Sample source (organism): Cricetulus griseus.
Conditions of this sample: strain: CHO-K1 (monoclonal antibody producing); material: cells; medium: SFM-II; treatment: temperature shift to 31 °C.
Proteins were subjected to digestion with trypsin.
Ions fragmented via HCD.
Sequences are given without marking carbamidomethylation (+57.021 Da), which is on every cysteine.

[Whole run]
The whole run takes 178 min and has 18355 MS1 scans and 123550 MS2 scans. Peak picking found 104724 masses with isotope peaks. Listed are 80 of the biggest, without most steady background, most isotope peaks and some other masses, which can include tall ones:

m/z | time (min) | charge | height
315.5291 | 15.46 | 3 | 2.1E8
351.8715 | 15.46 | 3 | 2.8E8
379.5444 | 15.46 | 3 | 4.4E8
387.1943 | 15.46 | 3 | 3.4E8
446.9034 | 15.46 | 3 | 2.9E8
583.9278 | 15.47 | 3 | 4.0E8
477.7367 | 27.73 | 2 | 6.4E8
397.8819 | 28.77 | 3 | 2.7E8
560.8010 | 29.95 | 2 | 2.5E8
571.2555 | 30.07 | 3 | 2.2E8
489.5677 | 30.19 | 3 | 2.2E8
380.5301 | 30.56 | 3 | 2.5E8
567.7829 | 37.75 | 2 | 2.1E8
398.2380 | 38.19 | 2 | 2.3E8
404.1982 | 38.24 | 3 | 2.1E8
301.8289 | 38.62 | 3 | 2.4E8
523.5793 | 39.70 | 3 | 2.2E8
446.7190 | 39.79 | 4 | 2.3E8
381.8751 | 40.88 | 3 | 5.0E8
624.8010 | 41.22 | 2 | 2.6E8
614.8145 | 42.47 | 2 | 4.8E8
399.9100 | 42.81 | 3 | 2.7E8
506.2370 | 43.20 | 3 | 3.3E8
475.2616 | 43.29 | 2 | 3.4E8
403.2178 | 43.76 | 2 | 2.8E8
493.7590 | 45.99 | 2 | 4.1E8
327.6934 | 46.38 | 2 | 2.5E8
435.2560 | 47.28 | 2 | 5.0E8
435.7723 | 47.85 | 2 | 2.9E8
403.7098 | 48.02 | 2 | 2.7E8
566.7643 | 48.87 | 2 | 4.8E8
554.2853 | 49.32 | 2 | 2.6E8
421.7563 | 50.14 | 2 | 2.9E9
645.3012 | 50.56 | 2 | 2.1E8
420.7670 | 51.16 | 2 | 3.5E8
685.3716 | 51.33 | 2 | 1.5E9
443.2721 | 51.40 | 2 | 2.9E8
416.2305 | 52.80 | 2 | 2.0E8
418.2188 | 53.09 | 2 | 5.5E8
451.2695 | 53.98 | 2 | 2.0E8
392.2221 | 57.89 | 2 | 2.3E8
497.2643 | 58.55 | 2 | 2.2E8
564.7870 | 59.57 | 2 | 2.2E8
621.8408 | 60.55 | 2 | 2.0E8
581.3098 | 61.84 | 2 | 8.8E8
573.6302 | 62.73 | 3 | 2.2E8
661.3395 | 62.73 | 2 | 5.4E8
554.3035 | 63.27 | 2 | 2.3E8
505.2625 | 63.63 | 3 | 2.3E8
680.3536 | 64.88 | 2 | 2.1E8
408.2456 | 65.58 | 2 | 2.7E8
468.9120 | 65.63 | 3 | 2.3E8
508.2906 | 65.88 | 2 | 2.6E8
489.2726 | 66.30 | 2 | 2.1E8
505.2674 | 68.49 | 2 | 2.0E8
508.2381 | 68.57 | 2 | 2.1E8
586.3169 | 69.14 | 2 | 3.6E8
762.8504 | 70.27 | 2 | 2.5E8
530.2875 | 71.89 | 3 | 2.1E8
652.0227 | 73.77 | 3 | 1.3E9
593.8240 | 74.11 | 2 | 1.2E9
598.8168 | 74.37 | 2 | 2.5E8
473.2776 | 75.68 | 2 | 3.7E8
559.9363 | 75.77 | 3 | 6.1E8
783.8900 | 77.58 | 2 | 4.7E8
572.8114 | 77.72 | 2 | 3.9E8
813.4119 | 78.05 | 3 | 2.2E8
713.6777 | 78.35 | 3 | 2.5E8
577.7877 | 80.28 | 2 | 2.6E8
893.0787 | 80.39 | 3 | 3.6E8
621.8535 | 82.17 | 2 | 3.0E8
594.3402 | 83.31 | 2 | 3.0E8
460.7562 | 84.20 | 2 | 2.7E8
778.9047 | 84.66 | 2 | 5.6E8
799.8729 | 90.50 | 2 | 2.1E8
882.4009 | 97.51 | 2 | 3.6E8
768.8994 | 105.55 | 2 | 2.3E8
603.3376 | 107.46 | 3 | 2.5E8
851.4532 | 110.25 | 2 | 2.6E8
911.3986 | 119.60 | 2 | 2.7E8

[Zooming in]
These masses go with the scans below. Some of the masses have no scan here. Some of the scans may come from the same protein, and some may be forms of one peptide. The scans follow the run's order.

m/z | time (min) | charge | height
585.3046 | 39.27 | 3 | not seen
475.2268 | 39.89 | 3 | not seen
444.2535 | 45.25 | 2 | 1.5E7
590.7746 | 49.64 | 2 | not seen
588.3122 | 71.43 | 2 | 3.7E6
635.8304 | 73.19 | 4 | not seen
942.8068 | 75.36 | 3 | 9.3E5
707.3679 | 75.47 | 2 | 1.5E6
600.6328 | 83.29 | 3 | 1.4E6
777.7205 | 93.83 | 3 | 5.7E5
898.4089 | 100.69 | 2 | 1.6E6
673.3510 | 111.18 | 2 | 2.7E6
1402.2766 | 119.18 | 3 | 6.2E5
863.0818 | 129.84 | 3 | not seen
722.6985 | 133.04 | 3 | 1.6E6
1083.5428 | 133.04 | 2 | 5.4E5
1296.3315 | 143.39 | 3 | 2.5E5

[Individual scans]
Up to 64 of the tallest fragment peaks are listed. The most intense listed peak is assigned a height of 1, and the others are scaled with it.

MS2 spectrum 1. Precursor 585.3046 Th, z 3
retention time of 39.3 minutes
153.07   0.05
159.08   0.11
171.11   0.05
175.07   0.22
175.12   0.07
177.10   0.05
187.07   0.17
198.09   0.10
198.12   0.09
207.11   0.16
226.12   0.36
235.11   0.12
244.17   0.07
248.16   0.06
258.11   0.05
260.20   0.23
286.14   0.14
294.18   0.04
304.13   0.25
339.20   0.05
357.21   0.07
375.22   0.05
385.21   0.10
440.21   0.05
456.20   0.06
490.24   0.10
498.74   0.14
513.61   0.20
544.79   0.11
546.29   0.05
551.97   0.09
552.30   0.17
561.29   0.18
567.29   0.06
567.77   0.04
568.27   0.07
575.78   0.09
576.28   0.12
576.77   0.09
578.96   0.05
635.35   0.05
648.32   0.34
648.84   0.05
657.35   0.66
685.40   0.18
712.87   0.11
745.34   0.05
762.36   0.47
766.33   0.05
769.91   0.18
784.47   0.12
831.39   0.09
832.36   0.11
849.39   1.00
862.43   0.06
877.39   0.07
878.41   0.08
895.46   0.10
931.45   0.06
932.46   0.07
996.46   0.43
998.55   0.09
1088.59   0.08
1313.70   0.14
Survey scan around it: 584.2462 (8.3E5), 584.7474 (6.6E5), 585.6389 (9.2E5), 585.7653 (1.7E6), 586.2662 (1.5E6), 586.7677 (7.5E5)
Sequences that fit: {"GSAPQPQLLNNKEETK": "90%"}
Fragment annotation: 657.35 -> y11++ | 513.61 -> y13+++ | 769.91 -> y13++ | 1313.70 -> y11 | 712.87 -> y12-NH3++ | 198.09 -> b3-H2O | 1088.59 -> y9 | 862.43 -> y7 | 248.16 -> y2 | 648.84 -> y11-NH3++
Likely interfering peptide: SSFSNSADDIK [z=2] - 175.07 -> b2 | 260.20 -> y2 | 375.22 -> y3 | 561.29 -> y5 | 648.32 -> y6 | 762.36 -> y7 | 849.39 -> y8 | 996.46 -> y9

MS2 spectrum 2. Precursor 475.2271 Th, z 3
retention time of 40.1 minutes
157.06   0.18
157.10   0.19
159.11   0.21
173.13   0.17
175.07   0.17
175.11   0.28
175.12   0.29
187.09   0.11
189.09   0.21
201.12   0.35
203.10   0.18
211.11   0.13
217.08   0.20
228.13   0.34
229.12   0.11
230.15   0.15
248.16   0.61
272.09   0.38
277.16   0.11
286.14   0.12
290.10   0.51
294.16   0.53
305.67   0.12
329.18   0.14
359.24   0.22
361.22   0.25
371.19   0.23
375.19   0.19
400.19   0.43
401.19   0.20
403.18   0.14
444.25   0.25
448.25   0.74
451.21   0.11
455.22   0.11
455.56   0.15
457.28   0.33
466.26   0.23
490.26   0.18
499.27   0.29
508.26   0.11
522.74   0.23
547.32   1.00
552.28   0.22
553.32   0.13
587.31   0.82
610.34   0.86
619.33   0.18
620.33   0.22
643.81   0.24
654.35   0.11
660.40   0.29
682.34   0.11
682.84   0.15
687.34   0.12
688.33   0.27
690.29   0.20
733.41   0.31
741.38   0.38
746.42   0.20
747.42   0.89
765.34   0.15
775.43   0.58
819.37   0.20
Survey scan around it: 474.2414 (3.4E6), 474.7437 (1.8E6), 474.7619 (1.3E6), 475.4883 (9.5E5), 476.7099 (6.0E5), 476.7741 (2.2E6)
Sequences that fit: {"TKDSEEFPESVR": "90%"}
Fragment annotation: 587.31 -> y5 | 294.16 -> y5++ | 175.12 -> y1 | 361.22 -> y3 | 690.29 -> b6 | 490.26 -> y4 | 230.15 -> b2

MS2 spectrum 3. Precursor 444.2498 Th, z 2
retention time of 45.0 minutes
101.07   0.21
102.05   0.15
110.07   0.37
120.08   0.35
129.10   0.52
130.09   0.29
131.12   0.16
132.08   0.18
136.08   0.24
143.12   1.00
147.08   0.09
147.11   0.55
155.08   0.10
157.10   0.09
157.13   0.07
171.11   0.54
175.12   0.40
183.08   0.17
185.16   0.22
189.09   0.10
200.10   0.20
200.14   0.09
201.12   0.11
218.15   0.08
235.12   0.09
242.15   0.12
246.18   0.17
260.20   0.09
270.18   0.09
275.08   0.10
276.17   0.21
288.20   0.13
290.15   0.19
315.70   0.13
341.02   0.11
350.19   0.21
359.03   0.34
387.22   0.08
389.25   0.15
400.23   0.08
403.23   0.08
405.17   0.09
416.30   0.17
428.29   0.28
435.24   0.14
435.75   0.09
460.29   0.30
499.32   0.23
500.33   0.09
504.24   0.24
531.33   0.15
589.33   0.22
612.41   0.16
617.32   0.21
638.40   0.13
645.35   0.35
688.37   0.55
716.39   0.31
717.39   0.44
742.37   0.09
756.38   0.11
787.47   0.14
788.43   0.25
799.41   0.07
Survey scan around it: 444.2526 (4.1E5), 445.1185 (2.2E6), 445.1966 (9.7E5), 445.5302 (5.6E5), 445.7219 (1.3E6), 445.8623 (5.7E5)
Sequences that fit: {"GIQEALTR": "99%"}
Fragment annotation: 143.12 -> a2 | 171.11 -> b2 | 717.39 -> y6 | 175.12 -> y1 | 460.29 -> y4 | 589.33 -> y5 | 276.17 -> y2 | 350.19 -> y6-H2O++ | 101.07 -> immonium Q | 389.25 -> y3 | 102.05 -> immonium E | 435.24 -> parent-H2O++

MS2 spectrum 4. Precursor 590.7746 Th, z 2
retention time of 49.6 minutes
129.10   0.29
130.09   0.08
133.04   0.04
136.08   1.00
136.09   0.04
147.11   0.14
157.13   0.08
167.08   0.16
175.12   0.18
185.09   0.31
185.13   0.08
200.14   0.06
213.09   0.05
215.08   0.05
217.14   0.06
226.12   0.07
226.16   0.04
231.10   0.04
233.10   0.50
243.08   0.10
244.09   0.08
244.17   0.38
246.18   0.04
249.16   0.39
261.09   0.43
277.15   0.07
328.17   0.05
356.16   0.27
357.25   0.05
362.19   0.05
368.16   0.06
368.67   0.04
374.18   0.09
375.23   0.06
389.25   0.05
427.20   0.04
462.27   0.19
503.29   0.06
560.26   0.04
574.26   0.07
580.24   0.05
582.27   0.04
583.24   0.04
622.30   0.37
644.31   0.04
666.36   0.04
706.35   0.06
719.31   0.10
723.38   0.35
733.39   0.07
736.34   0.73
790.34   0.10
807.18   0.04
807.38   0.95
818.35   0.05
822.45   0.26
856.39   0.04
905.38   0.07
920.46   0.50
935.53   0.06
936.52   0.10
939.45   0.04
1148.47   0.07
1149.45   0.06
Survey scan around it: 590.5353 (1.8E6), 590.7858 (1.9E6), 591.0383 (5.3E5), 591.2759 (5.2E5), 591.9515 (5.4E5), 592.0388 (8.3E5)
Sequences that fit: {"EMLANCSSLR": "99%"}
Fragment annotation: 807.38 -> y7 | 736.34 -> y6 | 920.46 -> y8 | 233.10 -> a2 | 261.09 -> b2 | 622.30 -> y5 | 356.16 -> b3-H2O | 462.27 -> y4 | 175.12 -> y1 | 243.08 -> b2-H2O | 719.31 -> y6-NH3 | 790.34 -> y7-NH3 | 374.18 -> b3 | 185.13 -> internal LA | 157.13 -> internal LA-CO | 375.23 -> y3 | 427.20 -> b4-H2O | 133.04 -> immonium C(cam) | 368.67 -> y6++
Likely interfering peptide: YLTEHPDPNNENIVGYNNKK [z=4] - 147.11 -> y1 | 277.15 -> b2 | 389.25 -> y3 | 503.29 -> y4 | 644.31 -> b5 | 723.38 -> y6 | 822.45 -> y7 | 856.39 -> b7 | 935.53 -> y8

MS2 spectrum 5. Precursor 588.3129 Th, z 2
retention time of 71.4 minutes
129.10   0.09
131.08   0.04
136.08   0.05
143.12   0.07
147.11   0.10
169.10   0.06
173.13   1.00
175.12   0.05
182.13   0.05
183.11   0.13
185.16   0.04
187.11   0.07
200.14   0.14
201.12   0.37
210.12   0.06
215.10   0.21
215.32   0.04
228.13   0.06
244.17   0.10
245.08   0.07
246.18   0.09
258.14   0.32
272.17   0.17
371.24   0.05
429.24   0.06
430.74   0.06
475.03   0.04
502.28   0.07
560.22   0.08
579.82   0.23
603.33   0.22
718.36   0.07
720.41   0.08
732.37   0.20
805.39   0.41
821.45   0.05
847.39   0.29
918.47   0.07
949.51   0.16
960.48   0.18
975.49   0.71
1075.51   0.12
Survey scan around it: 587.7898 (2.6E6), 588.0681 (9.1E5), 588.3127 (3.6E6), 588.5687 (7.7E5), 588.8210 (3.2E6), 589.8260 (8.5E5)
Sequences that fit: {"SLGLSDEDIVK": "90%"}
Fragment annotation: 173.13 -> a2 | 975.49 -> y9 | 805.39 -> y7 | 201.12 -> b2 | 258.14 -> b3 | 603.33 -> y5 | 183.11 -> b2-H2O | 147.11 -> y1 | 129.10 -> y1-H2O | 246.18 -> y2 | 918.47 -> y8 | 718.36 -> y6 | 245.08 -> internal DE
Likely interfering peptide: VDLDETMVPR [z=2] - 175.12 -> y1 | 215.10 -> b2 | 272.17 -> y2 | 371.24 -> y3 | 732.37 -> y6 | 847.39 -> y7 | 960.48 -> y8 | 1075.51 -> y9

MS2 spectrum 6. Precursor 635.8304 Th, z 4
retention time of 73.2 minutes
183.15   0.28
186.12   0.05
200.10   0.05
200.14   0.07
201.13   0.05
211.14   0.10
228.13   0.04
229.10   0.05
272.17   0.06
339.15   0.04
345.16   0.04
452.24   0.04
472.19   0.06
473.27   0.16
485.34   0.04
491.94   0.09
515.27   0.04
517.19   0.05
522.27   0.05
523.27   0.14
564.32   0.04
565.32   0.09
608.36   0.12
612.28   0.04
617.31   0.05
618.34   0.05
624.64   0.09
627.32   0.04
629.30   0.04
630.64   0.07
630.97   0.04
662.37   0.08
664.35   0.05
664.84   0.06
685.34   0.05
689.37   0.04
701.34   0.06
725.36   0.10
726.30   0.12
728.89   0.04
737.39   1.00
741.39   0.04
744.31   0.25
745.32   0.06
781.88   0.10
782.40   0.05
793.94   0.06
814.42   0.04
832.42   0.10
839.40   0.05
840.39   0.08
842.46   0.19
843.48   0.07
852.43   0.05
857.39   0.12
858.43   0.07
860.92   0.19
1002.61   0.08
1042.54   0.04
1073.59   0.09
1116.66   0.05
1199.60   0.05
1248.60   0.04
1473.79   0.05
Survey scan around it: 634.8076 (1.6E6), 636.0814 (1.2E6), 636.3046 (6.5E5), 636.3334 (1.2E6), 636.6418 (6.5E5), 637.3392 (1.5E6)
Sequences that fit: {"QVASNEDLPIPMENPYKEPLKK": "90%"}
Fragment annotation: 737.39 -> y12++ | 744.31 -> b7 | 842.46 -> y14++ | 857.39 -> b8 | 726.30 -> b7-H2O | 491.94 -> y12+++ | 1002.61 -> y8 | 200.14 -> a2 | 472.19 -> internal PMEN | 793.94 -> y13++ | 1473.79 -> y12 | 1116.66 -> y9 | 839.40 -> b8-H2O | 485.34 -> y4 | 228.13 -> b2 | 728.89 -> y12-NH3++ | 629.30 -> b6

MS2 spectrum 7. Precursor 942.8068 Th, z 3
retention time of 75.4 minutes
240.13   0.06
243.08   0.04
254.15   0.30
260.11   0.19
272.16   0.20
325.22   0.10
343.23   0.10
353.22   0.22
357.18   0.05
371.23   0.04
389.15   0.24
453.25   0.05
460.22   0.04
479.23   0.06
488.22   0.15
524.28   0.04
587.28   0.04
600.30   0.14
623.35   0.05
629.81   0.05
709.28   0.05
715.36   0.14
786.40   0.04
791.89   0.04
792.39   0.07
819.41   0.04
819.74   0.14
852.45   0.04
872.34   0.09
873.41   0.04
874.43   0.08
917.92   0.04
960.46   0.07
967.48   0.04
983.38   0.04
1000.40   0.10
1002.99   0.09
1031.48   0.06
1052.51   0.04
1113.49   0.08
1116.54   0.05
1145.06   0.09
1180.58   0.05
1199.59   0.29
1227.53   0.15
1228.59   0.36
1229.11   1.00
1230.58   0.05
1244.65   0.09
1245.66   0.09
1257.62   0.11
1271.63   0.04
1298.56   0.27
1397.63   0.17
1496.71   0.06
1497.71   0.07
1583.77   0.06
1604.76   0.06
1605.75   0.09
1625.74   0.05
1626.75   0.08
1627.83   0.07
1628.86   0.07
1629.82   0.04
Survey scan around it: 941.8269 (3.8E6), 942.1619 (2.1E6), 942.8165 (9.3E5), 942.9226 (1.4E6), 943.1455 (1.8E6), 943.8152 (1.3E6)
Sequences that fit: unknown

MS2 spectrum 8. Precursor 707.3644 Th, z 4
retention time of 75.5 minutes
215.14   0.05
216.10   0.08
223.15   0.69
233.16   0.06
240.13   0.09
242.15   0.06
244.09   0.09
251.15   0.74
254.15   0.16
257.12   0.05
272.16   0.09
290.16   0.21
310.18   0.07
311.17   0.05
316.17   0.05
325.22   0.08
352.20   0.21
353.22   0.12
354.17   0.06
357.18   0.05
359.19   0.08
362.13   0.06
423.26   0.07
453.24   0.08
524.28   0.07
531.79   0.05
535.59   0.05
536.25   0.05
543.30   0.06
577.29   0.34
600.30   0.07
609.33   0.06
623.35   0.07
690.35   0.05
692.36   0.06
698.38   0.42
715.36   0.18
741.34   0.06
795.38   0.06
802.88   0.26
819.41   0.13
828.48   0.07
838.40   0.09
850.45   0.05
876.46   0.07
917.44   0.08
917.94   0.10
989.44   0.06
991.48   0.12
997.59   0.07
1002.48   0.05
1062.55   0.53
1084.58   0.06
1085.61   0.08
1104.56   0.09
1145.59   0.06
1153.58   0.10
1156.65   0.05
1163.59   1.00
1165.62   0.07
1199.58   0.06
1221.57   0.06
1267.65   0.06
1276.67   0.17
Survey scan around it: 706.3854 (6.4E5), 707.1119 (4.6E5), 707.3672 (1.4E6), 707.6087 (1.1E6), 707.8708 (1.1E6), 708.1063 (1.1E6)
Sequences that fit: no confident match

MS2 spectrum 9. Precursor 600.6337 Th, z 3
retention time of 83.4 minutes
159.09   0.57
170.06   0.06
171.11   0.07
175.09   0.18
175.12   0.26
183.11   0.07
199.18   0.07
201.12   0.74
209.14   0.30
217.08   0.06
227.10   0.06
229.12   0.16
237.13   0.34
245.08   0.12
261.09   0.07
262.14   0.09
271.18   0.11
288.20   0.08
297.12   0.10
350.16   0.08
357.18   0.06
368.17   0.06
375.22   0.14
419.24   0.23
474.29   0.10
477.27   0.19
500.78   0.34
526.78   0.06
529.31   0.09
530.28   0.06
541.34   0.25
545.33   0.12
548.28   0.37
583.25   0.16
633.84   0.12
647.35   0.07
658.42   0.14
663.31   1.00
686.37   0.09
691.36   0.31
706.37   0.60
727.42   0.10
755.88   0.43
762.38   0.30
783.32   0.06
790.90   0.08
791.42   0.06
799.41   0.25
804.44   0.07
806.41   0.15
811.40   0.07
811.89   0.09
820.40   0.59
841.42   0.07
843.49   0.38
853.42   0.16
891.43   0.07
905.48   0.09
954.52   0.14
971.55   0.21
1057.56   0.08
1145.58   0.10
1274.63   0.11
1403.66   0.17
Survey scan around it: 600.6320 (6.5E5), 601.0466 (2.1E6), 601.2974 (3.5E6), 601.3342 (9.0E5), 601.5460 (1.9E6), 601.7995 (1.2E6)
Sequences that fit: {"AMWPEQSDKWPVAVR": "90%"}
Fragment annotation: 706.37 -> y12++ | 159.09 -> immonium W | 175.12 -> y1 | 799.41 -> y13++ | 541.34 -> y5 | 175.09 -> a2 | 271.18 -> y5++ | 727.42 -> y6 | 790.90 -> y13-NH3++

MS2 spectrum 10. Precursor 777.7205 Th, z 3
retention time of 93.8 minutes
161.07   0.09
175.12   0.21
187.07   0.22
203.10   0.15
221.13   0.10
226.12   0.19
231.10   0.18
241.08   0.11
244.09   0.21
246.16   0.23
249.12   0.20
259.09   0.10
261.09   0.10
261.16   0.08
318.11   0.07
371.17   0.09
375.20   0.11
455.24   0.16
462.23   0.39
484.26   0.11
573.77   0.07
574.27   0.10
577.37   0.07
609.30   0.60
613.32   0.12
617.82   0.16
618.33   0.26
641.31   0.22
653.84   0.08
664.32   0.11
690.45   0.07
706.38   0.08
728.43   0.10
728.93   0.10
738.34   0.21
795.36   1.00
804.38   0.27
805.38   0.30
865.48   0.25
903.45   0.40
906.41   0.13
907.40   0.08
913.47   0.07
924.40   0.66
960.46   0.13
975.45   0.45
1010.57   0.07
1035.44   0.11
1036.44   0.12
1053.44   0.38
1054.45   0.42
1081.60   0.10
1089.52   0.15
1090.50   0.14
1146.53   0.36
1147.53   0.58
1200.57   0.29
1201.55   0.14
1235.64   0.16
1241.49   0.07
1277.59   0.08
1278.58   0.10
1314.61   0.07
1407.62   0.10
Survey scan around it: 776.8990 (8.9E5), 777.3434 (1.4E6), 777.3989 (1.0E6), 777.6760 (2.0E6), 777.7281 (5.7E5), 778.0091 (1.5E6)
Sequences that fit: unidentified

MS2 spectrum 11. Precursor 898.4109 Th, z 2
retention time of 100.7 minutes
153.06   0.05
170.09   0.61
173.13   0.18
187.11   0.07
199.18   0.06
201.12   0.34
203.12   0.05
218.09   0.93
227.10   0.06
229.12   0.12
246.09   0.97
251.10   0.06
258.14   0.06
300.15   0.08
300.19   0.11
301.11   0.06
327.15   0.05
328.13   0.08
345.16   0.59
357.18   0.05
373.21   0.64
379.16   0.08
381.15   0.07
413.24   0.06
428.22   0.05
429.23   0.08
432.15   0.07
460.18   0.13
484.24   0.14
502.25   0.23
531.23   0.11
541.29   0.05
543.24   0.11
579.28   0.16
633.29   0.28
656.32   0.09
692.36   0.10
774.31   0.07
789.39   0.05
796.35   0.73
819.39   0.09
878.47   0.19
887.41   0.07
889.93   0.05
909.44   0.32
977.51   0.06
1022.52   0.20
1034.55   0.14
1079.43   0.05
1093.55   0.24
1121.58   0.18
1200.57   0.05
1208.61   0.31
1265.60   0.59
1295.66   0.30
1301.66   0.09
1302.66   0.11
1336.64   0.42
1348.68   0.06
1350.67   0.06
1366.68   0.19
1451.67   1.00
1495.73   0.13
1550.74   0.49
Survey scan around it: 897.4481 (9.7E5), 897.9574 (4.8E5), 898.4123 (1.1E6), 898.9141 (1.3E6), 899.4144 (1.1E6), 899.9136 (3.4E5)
Sequences that fit: {"NMVDAGDALIYMEPEK": "99%"}
Fragment annotation: 1451.67 -> y13 | 246.09 -> b2 | 218.09 -> a2 | 796.35 -> y6 | 373.21 -> y3 | 1265.60 -> y11 | 345.16 -> b3 | 1550.74 -> y14 | 1336.64 -> y12 | 909.44 -> y7 | 633.29 -> y5 | 1093.55 -> y9 | 502.25 -> y4 | 1022.52 -> y8 | 484.24 -> y4-H2O | 460.18 -> b4 | 531.23 -> b5 | 328.13 -> b3-NH3 | 300.15 -> internal DAL | 774.31 -> b8 | 258.14 -> y2-H2O | 227.10 -> internal EP | 413.24 -> internal DALI | 327.15 -> b3-H2O | 357.18 -> internal GDAL

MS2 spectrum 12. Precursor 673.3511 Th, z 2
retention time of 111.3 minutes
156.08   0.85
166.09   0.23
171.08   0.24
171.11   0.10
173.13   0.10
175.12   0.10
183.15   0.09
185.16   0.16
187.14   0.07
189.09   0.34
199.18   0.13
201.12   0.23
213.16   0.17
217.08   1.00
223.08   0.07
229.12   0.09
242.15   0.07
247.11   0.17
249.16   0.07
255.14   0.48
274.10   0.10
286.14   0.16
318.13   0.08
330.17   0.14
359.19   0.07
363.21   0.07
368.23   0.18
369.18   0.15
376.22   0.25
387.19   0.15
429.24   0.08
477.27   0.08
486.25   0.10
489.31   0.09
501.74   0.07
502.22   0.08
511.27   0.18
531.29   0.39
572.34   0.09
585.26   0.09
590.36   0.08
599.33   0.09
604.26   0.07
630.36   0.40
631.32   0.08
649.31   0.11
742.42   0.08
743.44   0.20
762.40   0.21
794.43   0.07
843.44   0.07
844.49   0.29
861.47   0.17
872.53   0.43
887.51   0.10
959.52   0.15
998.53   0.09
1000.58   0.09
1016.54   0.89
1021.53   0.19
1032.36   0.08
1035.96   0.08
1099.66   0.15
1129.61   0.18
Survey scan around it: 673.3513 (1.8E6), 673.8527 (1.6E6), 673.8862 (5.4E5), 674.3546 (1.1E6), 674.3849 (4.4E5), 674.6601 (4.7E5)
Sequences that fit: {"TDIGDTIVYLVH": "99%"}
Fragment annotation: 217.08 -> b2 | 1016.54 -> y9 | 156.08 -> y1 | 255.14 -> y2 | 630.36 -> y5 | 531.29 -> y4 | 189.09 -> a2 | 844.49 -> y7 | 376.22 -> internal IVY | 201.12 -> internal DI-CO | 743.44 -> y6 | 1129.61 -> y10 | 368.23 -> y3 | 213.16 -> internal IV | 185.16 -> internal IV-CO | 286.14 -> internal DIG | 959.52 -> y8 | 369.18 -> b4-H2O | 387.19 -> b4 | 330.17 -> b3 | 274.10 -> internal GDT | 171.11 -> internal IG | 998.53 -> y9-H2O | 229.12 -> internal DI | 489.31 -> internal IVYL | 502.22 -> b5 | 477.27 -> internal TIVY | 429.24 -> internal DTIV | 359.19 -> a4

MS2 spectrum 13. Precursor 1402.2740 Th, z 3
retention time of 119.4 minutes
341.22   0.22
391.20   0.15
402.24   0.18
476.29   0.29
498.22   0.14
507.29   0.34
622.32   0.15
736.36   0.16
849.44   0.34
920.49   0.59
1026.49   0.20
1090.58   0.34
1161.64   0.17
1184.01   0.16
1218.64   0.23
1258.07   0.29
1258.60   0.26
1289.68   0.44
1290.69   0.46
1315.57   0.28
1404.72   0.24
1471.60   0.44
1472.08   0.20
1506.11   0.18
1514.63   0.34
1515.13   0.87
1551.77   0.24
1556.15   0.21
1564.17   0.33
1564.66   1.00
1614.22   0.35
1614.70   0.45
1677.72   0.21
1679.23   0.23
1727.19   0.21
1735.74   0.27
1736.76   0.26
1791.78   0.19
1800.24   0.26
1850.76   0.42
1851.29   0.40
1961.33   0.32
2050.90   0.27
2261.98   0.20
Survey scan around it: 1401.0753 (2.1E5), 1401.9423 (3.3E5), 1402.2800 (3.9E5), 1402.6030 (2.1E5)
Sequences that fit: unidentified

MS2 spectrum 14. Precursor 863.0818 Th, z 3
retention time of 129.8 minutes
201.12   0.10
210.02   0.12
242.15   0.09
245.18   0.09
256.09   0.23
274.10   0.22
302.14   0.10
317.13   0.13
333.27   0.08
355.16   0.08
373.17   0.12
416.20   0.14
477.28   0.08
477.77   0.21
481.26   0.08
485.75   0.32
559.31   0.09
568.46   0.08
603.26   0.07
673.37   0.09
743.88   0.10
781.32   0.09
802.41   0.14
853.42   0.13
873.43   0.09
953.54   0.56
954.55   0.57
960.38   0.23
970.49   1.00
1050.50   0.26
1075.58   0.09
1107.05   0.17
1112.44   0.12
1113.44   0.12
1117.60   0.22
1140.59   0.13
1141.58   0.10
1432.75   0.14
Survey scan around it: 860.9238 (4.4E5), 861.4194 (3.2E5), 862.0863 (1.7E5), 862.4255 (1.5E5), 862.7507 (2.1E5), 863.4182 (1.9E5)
Sequences that fit: {"GMQVINPMGWDAFGLPAENAAIER": "90%"}
Fragment annotation: 970.49 -> y9 | 485.75 -> y9++ | 416.20 -> b4 | 802.41 -> y7 | 853.42 -> b8-H2O | 317.13 -> b3 | 1140.59 -> y11 | 673.37 -> y6 | 873.43 -> y8 | 559.31 -> y5

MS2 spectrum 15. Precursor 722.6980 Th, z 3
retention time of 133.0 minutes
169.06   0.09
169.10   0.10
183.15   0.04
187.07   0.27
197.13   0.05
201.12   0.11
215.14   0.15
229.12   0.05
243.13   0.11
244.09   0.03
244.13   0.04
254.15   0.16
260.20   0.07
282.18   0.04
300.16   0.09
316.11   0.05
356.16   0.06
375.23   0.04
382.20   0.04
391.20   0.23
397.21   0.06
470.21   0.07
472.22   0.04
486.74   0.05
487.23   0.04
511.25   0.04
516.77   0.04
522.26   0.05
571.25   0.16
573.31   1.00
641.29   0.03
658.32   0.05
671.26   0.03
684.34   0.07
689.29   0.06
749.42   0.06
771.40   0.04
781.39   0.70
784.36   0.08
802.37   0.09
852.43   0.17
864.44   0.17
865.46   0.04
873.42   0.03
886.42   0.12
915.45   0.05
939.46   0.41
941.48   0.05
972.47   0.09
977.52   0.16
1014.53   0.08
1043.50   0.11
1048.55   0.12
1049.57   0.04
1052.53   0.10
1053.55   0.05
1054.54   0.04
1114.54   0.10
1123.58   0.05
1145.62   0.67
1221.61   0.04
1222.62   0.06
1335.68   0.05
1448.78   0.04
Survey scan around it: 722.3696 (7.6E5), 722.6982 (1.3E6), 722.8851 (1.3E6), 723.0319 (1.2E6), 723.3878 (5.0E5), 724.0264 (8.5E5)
Sequences that fit: {"ELMGEEILGAALSAPLTCYK": "99%"}
Fragment annotation: 781.39 -> y6 | 939.46 -> y8 | 391.20 -> y6++ | 852.43 -> y7 | 571.25 -> y4 | 215.14 -> a2 | 1043.50 -> b10 | 243.13 -> b2 | 1114.54 -> b11 | 1052.53 -> y9 | 972.47 -> b9 | 802.37 -> b7 | 784.36 -> b7-H2O | 684.34 -> y5 | 470.21 -> y3 | 689.29 -> b6 | 356.16 -> b3-H2O | 915.45 -> b8 | 316.11 -> internal GEE | 1123.58 -> y10 | 382.20 -> y6-H2O++ | 282.18 -> internal APL | 671.26 -> b6-H2O

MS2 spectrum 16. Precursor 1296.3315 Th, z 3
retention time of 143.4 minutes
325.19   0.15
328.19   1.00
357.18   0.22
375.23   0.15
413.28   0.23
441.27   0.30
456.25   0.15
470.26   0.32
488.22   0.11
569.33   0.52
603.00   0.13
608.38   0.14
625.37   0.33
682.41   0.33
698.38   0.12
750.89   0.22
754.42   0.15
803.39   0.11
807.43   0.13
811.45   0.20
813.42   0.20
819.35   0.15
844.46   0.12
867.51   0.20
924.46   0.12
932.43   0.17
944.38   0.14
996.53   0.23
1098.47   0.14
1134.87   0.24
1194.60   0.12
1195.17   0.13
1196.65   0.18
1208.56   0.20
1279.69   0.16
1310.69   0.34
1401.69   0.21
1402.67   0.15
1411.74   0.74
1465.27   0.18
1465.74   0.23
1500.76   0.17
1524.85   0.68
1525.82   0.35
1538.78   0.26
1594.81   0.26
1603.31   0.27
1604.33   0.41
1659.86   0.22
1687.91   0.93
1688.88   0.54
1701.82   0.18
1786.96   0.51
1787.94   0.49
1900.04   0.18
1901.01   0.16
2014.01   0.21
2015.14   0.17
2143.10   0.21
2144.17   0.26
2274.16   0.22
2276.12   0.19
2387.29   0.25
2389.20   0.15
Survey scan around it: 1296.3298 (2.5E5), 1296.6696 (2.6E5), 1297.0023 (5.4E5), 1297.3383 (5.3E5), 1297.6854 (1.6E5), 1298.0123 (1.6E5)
Sequences that fit: {"VLDLQLEFDEQAVLMENIVYLTNSLELEHIEVK": "99%"}
Fragment annotation: 328.19 -> b3 | 1687.91 -> y14 | 1411.74 -> y12 | 1524.85 -> y13 | 569.33 -> b5 | 1786.96 -> y15 | 1310.69 -> y11 | 625.37 -> y5 | 682.41 -> b6 | 470.26 -> internal LDLQ | 441.27 -> b4 | 1603.31 -> y27++ | 1594.81 -> y27-NH3++ | 1538.78 -> y26++ | 2387.29 -> y20 | 413.28 -> a4 | 996.53 -> y8 | 1659.86 -> y28++ | 357.18 -> internal DLQ | 2274.16 -> y19 | 1401.69 -> b12 | 2143.10 -> y18 | 811.45 -> b7 | 867.51 -> y7 | 1465.27 -> y25++ | 1900.04 -> y16 | 1196.65 -> y10 | 1500.76 -> b13 | 754.42 -> y6 | 375.23 -> y3 | 456.25 -> internal ENIV | 844.46 -> y14++ | 488.22 -> internal LMEN

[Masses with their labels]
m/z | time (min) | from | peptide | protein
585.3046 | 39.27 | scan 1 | GSAPQPQLLNNKEETK | Lars2
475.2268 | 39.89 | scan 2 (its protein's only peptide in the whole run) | TKDSEEFPESVR | Pggt1b (rests on one peptide)
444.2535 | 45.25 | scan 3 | GIQEALTR | Zgpat
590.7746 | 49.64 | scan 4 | EMLANCSSLR | Lars1
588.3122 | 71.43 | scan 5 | SLGLSDEDIVK | Lars1
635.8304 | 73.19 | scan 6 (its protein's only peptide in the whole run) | QVASNEDLPIPMENPYKEPLKK | Mrps18c (rests on one peptide)
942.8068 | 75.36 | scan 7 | unknown | -
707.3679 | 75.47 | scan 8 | unknown | -
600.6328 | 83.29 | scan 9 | AMWPEQSDKWPVAVR | Lars1
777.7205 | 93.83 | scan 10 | unknown | -
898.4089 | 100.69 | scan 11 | NMVDAGDALIYMEPEK | Lars1
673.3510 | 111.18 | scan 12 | TDIGDTIVYLVH | Lars1
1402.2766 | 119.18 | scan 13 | unknown | -
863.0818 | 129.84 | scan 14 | GMQVINPMGWDAFGLPAENAAIER | Lars2
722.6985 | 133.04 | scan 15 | ELMGEEILGAALSAPLTCYK | Lars1
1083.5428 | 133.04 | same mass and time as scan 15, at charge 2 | ELMGEEILGAALSAPLTCYK | Lars1
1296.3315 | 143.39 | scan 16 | VLDLQLEFDEQAVLMENIVYLTNSLELEHIEVK | Lars1

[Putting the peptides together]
- Scans 1 and 14: 2 peptides of leucine--tRNA ligase (Lars2, G3HWS5). These scans cover residues 119-142 and 709-724 of its 903 residues.
- Scans 4, 5, 9, 11, 12, 15 and 16: 7 peptides of Leucine--tRNA ligase, cytoplasmic (Lars1, A0A9J7JD54). These scans cover residues 165-175, 353-372, 499-514, 693-707, 778-787, 1009-1041 and 1167-1178 of its 1178 residues.